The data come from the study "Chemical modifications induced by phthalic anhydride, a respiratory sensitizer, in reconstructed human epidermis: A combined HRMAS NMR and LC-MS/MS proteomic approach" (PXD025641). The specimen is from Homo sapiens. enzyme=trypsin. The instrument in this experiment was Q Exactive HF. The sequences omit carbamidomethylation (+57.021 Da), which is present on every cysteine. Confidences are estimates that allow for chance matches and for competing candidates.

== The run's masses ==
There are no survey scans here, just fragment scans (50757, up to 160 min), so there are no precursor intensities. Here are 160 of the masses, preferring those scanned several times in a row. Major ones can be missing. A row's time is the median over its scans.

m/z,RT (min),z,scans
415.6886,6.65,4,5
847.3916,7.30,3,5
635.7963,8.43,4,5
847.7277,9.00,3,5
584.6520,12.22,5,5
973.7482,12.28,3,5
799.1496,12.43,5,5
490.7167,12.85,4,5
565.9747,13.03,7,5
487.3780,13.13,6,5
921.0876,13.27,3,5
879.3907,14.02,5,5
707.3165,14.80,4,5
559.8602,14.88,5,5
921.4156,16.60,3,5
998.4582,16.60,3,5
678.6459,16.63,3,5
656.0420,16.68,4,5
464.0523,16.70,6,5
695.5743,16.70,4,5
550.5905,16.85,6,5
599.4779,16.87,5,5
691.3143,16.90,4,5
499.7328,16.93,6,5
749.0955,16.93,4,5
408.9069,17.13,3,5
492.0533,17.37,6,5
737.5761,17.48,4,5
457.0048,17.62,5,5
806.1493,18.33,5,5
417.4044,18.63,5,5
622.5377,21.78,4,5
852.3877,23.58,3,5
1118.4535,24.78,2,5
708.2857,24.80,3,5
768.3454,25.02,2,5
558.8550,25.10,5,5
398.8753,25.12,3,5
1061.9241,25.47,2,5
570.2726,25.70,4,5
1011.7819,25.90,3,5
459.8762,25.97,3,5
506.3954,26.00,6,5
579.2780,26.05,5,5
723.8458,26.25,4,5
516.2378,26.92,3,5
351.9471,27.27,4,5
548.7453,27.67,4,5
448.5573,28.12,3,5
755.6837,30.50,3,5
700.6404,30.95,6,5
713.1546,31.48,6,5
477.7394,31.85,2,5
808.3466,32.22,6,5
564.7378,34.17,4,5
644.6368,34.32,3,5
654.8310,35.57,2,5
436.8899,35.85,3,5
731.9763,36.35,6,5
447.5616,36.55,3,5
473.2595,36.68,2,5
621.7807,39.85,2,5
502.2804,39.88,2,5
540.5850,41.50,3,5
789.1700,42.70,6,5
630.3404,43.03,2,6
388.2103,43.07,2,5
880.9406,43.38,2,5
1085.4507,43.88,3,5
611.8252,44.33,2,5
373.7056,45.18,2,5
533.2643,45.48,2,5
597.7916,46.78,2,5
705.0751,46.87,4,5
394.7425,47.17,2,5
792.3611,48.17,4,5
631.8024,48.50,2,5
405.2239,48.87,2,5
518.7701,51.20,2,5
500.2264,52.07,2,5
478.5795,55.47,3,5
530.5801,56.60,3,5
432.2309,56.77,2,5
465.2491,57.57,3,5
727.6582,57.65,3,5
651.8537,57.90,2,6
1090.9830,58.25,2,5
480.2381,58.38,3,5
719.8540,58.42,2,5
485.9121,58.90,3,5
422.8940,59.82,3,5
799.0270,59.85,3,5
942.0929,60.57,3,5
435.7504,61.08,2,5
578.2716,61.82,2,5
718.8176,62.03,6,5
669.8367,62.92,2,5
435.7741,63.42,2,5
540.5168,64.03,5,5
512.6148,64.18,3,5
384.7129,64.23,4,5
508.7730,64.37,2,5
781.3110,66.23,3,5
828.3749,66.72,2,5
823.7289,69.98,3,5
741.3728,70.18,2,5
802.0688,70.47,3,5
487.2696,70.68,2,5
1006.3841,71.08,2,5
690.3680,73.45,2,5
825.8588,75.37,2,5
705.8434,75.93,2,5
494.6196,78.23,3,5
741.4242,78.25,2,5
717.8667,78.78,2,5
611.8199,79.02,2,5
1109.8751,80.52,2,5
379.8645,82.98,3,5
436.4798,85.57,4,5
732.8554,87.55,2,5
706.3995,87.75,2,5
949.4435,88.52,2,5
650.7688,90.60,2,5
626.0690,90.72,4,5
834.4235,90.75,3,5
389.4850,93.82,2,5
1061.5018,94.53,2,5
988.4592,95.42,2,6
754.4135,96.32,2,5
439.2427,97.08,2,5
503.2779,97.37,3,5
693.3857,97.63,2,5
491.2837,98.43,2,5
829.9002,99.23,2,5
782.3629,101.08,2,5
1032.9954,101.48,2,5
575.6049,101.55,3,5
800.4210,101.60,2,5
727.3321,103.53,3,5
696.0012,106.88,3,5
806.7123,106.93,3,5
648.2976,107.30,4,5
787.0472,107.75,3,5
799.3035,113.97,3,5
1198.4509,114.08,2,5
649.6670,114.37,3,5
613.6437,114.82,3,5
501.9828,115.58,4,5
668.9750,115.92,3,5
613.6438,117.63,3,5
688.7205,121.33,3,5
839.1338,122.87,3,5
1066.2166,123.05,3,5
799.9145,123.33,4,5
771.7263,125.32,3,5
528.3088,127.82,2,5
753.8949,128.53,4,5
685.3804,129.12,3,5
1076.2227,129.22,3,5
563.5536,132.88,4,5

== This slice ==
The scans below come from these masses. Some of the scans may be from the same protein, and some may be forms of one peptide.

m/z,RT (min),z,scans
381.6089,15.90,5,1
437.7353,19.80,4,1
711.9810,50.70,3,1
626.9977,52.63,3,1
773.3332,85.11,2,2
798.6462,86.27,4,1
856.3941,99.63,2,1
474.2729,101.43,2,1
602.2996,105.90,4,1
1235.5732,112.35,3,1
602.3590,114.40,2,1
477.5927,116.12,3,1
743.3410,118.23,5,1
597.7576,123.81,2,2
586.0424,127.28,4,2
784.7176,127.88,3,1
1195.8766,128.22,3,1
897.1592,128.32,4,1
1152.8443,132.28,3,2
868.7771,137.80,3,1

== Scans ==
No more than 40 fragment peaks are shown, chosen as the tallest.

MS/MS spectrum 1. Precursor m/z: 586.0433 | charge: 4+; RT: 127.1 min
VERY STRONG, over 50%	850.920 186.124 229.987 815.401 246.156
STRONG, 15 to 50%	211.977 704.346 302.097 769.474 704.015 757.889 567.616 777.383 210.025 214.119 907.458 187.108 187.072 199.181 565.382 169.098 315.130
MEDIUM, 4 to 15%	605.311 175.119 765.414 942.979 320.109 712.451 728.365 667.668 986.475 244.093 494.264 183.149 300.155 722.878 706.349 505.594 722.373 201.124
Candidate sequences: unidentified

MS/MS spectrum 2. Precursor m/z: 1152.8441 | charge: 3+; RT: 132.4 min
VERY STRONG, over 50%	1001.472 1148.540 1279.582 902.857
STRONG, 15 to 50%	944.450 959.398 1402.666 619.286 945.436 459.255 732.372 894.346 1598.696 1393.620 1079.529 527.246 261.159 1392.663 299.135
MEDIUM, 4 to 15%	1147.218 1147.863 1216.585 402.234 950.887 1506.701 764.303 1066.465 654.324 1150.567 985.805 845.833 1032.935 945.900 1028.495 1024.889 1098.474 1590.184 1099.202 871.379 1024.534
Candidate sequences:
1) LFPNSLDQTDMHGDSEYNIMFGPDICGPGTK (high, 90%)
Ions assigned: 1001.472: y10, 1148.540: y11, 1279.582: y12, 944.450: y9, 619.286: y6, 459.255: y5, 732.372: y7, 1598.696: y29²⁺, 527.246: internal PNSLD, 261.159: b2, 1392.663: y13, 299.135: internal PNS, 402.234: y4, 1506.701: y14, 1032.935: b18²⁺, 1590.184: y29-NH3²⁺

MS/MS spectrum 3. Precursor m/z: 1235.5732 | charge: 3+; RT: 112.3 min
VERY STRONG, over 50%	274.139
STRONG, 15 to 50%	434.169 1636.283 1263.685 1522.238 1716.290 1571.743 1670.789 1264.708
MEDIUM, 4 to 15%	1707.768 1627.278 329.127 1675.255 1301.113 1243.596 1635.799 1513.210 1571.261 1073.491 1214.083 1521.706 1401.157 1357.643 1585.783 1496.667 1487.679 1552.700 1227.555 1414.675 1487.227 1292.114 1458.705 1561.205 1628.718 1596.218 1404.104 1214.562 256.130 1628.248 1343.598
Candidate sequences:
1) EILGTAQSVGCN[Deamidated]VDGRHPHDIIDDINSGAVECPAS (very low, 25%)
2) EILGTAQSVGCNVDGR[Deamidated]HPHDIIDDINSGAVECPAS (very low, 10%)
3) something unlisted (moderate, 65%)
The fragments leave the site open.
Ions assigned (top candidate): 274.139: y3, 434.169: y4, 1636.283: b31²⁺, 1522.238: b29²⁺, 1716.290: b32²⁺, 1571.743: b30²⁺, 1707.768: b32-NH3²⁺, 1627.278: b31-H2O²⁺, 329.127: internal CPA, 1675.255: y32²⁺, 1301.113: b24²⁺, 1243.596: b23²⁺, 1513.210: b29-H2O²⁺, 1357.643: b25²⁺, 1496.667: y28²⁺, 1487.679: y28-H2O²⁺, 1414.675: b26²⁺, 1292.114: b24-H2O²⁺, 1596.218: y30²⁺, 256.130: y3-H2O

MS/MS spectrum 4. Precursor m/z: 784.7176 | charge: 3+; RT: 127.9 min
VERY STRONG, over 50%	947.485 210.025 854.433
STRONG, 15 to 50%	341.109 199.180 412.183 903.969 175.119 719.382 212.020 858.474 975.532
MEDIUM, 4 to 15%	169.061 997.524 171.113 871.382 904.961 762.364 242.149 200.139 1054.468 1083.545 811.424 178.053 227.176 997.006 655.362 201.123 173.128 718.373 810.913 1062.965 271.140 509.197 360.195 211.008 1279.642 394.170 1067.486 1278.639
Candidate sequences:
1) EGN[Deamidated]GVSVSWRPSVEFPGNLYR isolated at M+1 (high, 90%)
Ions assigned: 947.485: y16²⁺, 854.433: y14²⁺, 341.109: b4-H2O, 903.969: y15²⁺, 175.119: y1, 719.382: y6, 169.061: b2-H2O, 997.006: y17²⁺, 810.913: y13²⁺, 360.195: y6²⁺, 1279.642: y11 M+1, 1278.639: y11

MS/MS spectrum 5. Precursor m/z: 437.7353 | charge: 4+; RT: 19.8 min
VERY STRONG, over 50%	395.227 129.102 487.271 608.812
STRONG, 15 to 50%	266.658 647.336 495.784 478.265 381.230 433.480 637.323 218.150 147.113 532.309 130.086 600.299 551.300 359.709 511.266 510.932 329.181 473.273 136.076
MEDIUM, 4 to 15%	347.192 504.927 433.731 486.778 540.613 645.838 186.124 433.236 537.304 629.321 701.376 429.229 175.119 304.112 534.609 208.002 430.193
Candidate sequences:
1) RPRPPNAPSQDGKEAK (very high, 99%)
Ions assigned: 395.227: b7²⁺, 129.102: y1-H2O, 487.271: b9²⁺, 608.812: b11²⁺, 266.658: y5²⁺, 647.336: y6, 478.265: b9-H2O²⁺, 433.480: parent-NH3⁴⁺, 637.323: b12²⁺, 218.150: y2, 147.113: y1, 532.309: y5, 130.086: y1-NH3, 600.299: b11-NH3²⁺, 551.300: b10²⁺, 359.709: b6²⁺, 511.266: b14³⁺ M+1, 510.932: b14³⁺, 329.181: y3-H2O, 347.192: y3, 433.731: parent-NH3⁴⁺ M+1, 186.124: internal GK, 433.236: parent-H2O⁴⁺, 629.321: y6-H2O, 701.376: b13²⁺, 534.609: b15³⁺, 430.193: internal DGKE

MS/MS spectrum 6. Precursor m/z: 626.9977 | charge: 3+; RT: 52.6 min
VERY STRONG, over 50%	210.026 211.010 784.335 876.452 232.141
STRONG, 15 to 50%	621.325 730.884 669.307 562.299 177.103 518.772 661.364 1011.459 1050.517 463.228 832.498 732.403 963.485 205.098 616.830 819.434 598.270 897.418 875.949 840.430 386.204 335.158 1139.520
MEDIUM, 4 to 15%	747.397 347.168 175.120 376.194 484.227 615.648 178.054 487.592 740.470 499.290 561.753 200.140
Candidate sequences:
1) KAADKLIQNLDANHDGR (very high, 99%)
Ions assigned: 784.335: y7, 232.141: y2, 621.325: parent-NH3³⁺, 669.307: y6, 1011.459: y9, 598.270: y5, 897.418: y8, 875.949: y16²⁺, 840.430: y15²⁺, 386.204: b4, 335.158: y6²⁺, 1139.520: y10, 747.397: y13²⁺, 347.168: y3, 175.120: y1, 484.227: y4, 740.470: b7, 561.753: y10-NH3²⁺, 200.140: b2

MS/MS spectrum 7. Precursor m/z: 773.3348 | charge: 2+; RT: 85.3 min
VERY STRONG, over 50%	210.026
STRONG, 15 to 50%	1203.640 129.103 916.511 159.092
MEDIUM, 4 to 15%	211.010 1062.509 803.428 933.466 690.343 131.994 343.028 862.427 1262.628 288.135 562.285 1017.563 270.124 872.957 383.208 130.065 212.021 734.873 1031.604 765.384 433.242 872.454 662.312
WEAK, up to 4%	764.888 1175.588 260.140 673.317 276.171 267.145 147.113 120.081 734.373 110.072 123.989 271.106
Candidate sequences: unknown

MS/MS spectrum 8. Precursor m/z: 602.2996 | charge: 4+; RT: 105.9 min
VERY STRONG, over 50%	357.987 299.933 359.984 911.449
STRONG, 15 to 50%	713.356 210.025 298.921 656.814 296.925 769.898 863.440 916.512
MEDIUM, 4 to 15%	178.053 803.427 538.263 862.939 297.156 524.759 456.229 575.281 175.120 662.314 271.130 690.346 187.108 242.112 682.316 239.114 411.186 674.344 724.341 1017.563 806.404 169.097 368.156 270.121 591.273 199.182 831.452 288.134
Candidate sequences:
1) SGPGSPAQWLLYTHPTHSWQR (very high, 99%)
Ions assigned: 911.449: y7, 713.356: y5, 656.814: y10²⁺, 769.898: y12²⁺, 863.440: y13²⁺ M+1, 538.263: internal PGSPAQ, 862.939: y13²⁺, 297.156: internal PAQ, 524.759: y8²⁺, 456.229: y7²⁺, 575.281: y9²⁺, 175.120: y1, 242.112: b3, 682.316: b8, 674.344: y16³⁺, 368.156: b5-H2O

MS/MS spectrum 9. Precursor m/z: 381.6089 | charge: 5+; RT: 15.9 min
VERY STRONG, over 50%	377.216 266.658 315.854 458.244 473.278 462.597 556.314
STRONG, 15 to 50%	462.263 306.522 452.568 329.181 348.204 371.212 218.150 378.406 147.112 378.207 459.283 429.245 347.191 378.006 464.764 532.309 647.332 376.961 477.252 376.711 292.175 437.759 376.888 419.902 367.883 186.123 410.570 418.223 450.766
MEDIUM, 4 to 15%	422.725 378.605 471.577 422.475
Compared with scan 5, the neutral mass is about 156.10 Da heavier. Recurring here: that scan's y1, y2, y3, y5, y5²⁺ and y6. Moved by the same mass, divided by the ion's charge: that scan's b6²⁺ to 437.759 (b7²⁺ here), b7²⁺ to 473.278 (b8²⁺ here).
Candidate sequences:
1) RRPRPPNAPSQDGKEAK (very high, 99%)
Ions assigned: 377.216: b10³⁺, 266.658: y5²⁺, 315.854: b8³⁺, 458.244: b12³⁺, 473.278: b8²⁺, 556.314: b10-H2O²⁺, 329.181: y3-H2O, 348.204: b9³⁺, 218.150: y2, 378.406: parent-NH3⁵⁺ M+1, 147.112: y1, 378.207: parent-NH3⁵⁺, 429.245: b7-NH3²⁺, 347.191: y3, 378.006: parent-H2O⁵⁺, 464.764: b8-NH3²⁺, 532.309: y5, 647.332: y6, 477.252: b13³⁺, 292.175: b7³⁺, 437.759: b7²⁺, 419.902: b11³⁺, 186.123: internal GK, 378.605: parent-NH3⁵⁺ M+2

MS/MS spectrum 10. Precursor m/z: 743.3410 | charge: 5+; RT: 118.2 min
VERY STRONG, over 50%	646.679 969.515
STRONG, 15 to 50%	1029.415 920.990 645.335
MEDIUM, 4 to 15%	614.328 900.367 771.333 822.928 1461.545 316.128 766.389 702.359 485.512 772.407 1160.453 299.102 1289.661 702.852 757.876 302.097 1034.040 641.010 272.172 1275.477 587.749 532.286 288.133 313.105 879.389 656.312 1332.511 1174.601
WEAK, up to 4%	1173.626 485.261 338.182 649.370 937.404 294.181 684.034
Candidate sequences: unidentified

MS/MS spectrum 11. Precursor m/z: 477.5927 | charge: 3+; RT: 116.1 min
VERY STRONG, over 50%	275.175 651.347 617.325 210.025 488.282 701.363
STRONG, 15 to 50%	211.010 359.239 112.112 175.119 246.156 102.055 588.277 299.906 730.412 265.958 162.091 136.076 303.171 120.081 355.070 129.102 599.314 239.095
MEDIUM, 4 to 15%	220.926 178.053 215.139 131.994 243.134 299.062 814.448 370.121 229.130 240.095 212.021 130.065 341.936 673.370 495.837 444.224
Candidate sequences:
1) KEWSGLLEELAR (very high, 99%)
Ions assigned: 617.325: y5, 488.282: y4, 701.363: b6, 359.239: y3, 175.119: y1, 246.156: y2, 102.055: imm(E), 588.277: b5, 730.412: y6, 599.314: y5-H2O, 814.448: b7, 229.130: y2-NH3, 673.370: a6, 444.224: b3

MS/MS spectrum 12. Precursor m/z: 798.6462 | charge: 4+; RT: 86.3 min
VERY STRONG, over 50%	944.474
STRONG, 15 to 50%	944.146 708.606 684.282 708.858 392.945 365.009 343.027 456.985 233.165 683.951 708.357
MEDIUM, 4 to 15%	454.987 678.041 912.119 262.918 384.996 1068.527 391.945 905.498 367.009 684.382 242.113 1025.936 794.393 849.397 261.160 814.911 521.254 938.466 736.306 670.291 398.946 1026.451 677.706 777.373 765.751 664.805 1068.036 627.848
Candidate sequences:
1) TTGTPPDSSLVTYELHSRPEQDKFSQAAK isolated at M+1 (low, 45%)
2) something unlisted (low, 55%)
Ions assigned: 944.474: y25³⁺ M+1, 944.146: y25³⁺, 242.113: b3-H2O, 814.911: y14²⁺, 1068.036: y18²⁺

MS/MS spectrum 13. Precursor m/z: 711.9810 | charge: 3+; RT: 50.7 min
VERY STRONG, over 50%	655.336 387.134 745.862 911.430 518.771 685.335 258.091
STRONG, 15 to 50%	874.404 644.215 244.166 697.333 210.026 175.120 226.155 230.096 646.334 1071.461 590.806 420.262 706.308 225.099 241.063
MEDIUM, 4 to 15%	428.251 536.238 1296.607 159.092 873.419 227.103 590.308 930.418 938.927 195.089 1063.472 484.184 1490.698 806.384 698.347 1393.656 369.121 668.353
Candidate sequences:
1) CPEPCPPPKCPEPCPSPK (very high, 99%)
Ions assigned: 387.134: b3, 745.862: y13²⁺, 911.430: y8, 685.335: y6, 258.091: b2, 874.404: y15²⁺, 644.215: b5, 244.166: y2, 697.333: y12²⁺, 226.155: y2-H2O, 230.096: a2, 1071.461: y9, 420.262: internal PPPK, 706.308: parent-NH3³⁺, 428.251: y4, 536.238: y9²⁺, 1296.607: y11, 227.103: internal PE, 930.418: y16-NH3²⁺, 938.927: y16²⁺, 1063.472: b9, 484.184: b4, 1393.656: y12, 369.121: b3-H2O

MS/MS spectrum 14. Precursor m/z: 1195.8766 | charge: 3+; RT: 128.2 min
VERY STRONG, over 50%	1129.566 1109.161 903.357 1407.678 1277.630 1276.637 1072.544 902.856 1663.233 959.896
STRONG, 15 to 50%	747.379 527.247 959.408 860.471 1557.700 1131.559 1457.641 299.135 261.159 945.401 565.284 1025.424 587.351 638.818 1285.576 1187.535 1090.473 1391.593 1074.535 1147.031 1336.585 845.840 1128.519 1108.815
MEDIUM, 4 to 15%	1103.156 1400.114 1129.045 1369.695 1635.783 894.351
Compared with scan 2, this peptide measures about 129.10 Da heavier. Recurring here: scan 2's b2. Moved by the same mass, divided by the ion's charge: scan 2's y14 to 1635.783 (y15 here), y29²⁺ to 1663.233 (y30²⁺ here).
Candidate sequences:
1) LFPNSLDQTDMHGDSEYN[Deamidated]IMFGPDICGPGTKK (moderate, 75%)
2) something unlisted (very low, 25%)
Ions assigned: 1129.566: y11, 1407.678: y13, 1277.630: y12 M+1, 1276.637: y12, 1072.544: y10, 1663.233: y30²⁺, 747.379: y7, 527.247: internal PNSLD, 860.471: y8, 1557.700: y28²⁺, 1457.641: y26²⁺, 299.135: internal PNS, 261.159: b2, 565.284: y11²⁺, 587.351: y6, 638.818: y12²⁺, 1285.576: y23²⁺, 1391.593: y25-NH3²⁺, 1400.114: y25²⁺, 1635.783: y15

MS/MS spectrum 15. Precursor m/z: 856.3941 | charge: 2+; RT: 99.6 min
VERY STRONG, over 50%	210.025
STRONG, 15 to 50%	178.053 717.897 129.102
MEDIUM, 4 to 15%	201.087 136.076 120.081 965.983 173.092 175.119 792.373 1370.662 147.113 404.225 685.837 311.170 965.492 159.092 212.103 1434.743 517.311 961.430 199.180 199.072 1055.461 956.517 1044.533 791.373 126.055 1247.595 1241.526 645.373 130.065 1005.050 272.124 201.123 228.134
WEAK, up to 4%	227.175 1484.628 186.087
Candidate sequences: none found

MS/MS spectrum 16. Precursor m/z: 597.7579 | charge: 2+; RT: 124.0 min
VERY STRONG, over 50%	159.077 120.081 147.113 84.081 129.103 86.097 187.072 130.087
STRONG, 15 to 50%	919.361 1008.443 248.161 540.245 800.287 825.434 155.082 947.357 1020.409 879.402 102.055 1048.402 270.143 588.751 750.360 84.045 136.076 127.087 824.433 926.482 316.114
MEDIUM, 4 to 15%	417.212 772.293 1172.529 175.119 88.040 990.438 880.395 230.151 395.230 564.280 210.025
Candidate sequences: no reliable match

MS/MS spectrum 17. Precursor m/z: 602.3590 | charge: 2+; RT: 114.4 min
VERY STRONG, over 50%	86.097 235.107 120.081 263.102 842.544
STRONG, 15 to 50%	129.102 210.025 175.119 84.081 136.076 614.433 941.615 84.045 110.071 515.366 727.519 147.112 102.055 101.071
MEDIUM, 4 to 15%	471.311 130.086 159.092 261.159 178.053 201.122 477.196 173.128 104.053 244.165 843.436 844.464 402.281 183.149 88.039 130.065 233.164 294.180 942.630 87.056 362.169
Candidate sequences:
1) DFVDLVLVKR (very high, 99%)
Ions assigned: 86.097: imm(L/I), 235.107: a2, 120.081: imm(F), 263.102: b2, 842.544: y7, 175.119: y1, 84.081: imm(K-NH3), 614.433: y5, 941.615: y8, 515.366: y4, 727.519: y6, 471.311: y8²⁺, 477.196: b4, 402.281: y3, 88.039: a1, 362.169: b3

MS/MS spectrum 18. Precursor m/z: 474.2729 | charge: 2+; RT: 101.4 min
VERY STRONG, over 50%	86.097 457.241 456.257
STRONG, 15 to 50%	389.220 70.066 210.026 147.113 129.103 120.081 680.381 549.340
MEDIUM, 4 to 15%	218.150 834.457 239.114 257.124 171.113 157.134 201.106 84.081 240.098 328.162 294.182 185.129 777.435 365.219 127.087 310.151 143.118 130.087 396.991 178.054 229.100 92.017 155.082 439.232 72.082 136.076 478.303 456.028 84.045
Candidate sequences:
1) LGPMALAFK (very high, 99%)
Ions assigned: 86.097: imm(L/I), 389.220: y7²⁺, 70.066: imm(P), 147.113: y1, 129.103: y1-H2O, 120.081: imm(F), 680.381: y6, 549.340: y5, 834.457: y8, 171.113: b2, 157.134: internal AL-CO, 201.106: internal PM-CO, 84.081: imm(K-NH3), 294.182: y2, 185.129: internal AL, 777.435: y7, 365.219: y3, 127.087: internal GP-CO, 143.118: a2, 130.087: y1-NH3, 229.100: internal PM, 155.082: internal GP, 478.303: y4

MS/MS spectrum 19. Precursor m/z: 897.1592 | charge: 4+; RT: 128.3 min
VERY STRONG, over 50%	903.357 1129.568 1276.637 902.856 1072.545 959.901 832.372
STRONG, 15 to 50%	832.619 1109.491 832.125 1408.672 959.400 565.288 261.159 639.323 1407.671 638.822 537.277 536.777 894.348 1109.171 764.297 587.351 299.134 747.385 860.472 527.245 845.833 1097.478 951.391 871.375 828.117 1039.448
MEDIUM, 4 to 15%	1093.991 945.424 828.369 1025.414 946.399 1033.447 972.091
Candidate sequences:
1) LFPNSLDQTDMHGDSEYNIMFGPDICGPGTKK isolated at M+1 (low, 55%)
2) LFPNSLDQTDMHGDSEYN[Deamidated]IMFGPDICGPGTKK (very low, 25%)
3) something unlisted (very low, 20%)
Either deamidation, or the instrument picked a heavier isotope.
Ions assigned (top candidate): 1129.568: y11, 1276.637: y12, 1072.545: y10, 1408.672: y13 M+1, 565.288: y11²⁺, 261.159: b2, 639.323: y12²⁺ M+1, 1407.671: y13, 638.822: y12²⁺, 537.277: y10²⁺ M+1, 536.777: y10²⁺, 587.351: y6, 299.134: internal PNS, 747.385: y7, 860.472: y8, 527.245: internal PNSLD

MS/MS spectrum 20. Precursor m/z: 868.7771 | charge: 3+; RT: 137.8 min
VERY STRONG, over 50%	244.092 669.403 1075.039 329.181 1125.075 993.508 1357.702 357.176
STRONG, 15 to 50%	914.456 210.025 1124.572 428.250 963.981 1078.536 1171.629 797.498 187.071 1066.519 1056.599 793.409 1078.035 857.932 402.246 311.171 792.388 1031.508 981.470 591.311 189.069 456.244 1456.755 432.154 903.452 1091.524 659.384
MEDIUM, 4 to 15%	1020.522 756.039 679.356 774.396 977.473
Candidate sequences:
1) GEGIVYGTLEEVWDCVKPAVGGLR (very high, 99%)
Ions assigned: 244.092: b3, 669.403: y7, 1075.039: y19²⁺, 329.181: a4, 1125.075: y20²⁺ M+1, 993.508: y18²⁺, 1357.702: y12, 357.176: b4, 1124.572: y20²⁺, 428.250: a5, 1171.629: y11, 797.498: y8, 187.071: b2, 1066.519: y19-NH3²⁺, 1056.599: y10, 793.409: y14²⁺, 857.932: y15²⁺, 402.246: y4, 456.244: b5, 679.356: y12²⁺

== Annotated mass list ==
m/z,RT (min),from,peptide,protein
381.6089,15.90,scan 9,RRPRPPNAPSQDGKEAK,YBX3
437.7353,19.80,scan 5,RPRPPNAPSQDGKEAK,YBX3
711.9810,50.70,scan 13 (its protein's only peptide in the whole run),CPEPCPPPKCPEPCPSPK,SPRR2D (rests on one peptide)
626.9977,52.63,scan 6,KAADKLIQNLDANHDGR,S100A16
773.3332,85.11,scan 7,unassigned,-
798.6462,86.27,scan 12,TTGTPPDSSLVTYELHSRPEQDKFSQAAK isolated at M+1 (only a guess),"DCTN2, if the peptide is right"
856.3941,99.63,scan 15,unassigned,-
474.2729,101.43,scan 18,LGPMALAFK,ALOX12B
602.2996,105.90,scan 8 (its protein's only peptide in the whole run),SGPGSPAQWLLYTHPTHSWQR,NEU2 (rests on one peptide)
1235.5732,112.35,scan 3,EILGTAQSVGCN[Deamidated]VDGRHPHDIIDDINSGAVECPAS (only a guess),"RPL12, if the peptide is right"
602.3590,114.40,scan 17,DFVDLVLVKR,STARD5
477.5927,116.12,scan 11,KEWSGLLEELAR,PFKP
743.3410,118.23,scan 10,unassigned,-
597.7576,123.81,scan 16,unassigned,-
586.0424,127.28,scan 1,unassigned,-
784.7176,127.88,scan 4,EGN[Deamidated]GVSVSWRPSVEFPGNLYR isolated at M+1,STARD5
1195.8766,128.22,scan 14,LFPNSLDQTDMHGDSEYN[Deamidated]IMFGPDICGPGTKK (uncertain),"CALR, if the peptide is right"
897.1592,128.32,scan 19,LFPNSLDQTDMHGDSEYNIMFGPDICGPGTKK isolated at M+1 (uncertain),"CALR, if the peptide is right"
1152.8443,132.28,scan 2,LFPNSLDQTDMHGDSEYNIMFGPDICGPGTK,CALR
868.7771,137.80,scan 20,GEGIVYGTLEEVWDCVKPAVGGLR,STARD5

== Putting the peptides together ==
- Scans 4, 17 and 20: 3 peptides of StAR-related lipid transfer protein 5 (STARD5, Q9NSY2). These scans cover residues 32-76 and 115-124 of its 213 residues.
- Scans 5 and 9: 2 peptides of Y-box-binding protein 3 (YBX3, P16989). These scans cover residues 337-353 of its 372 residues.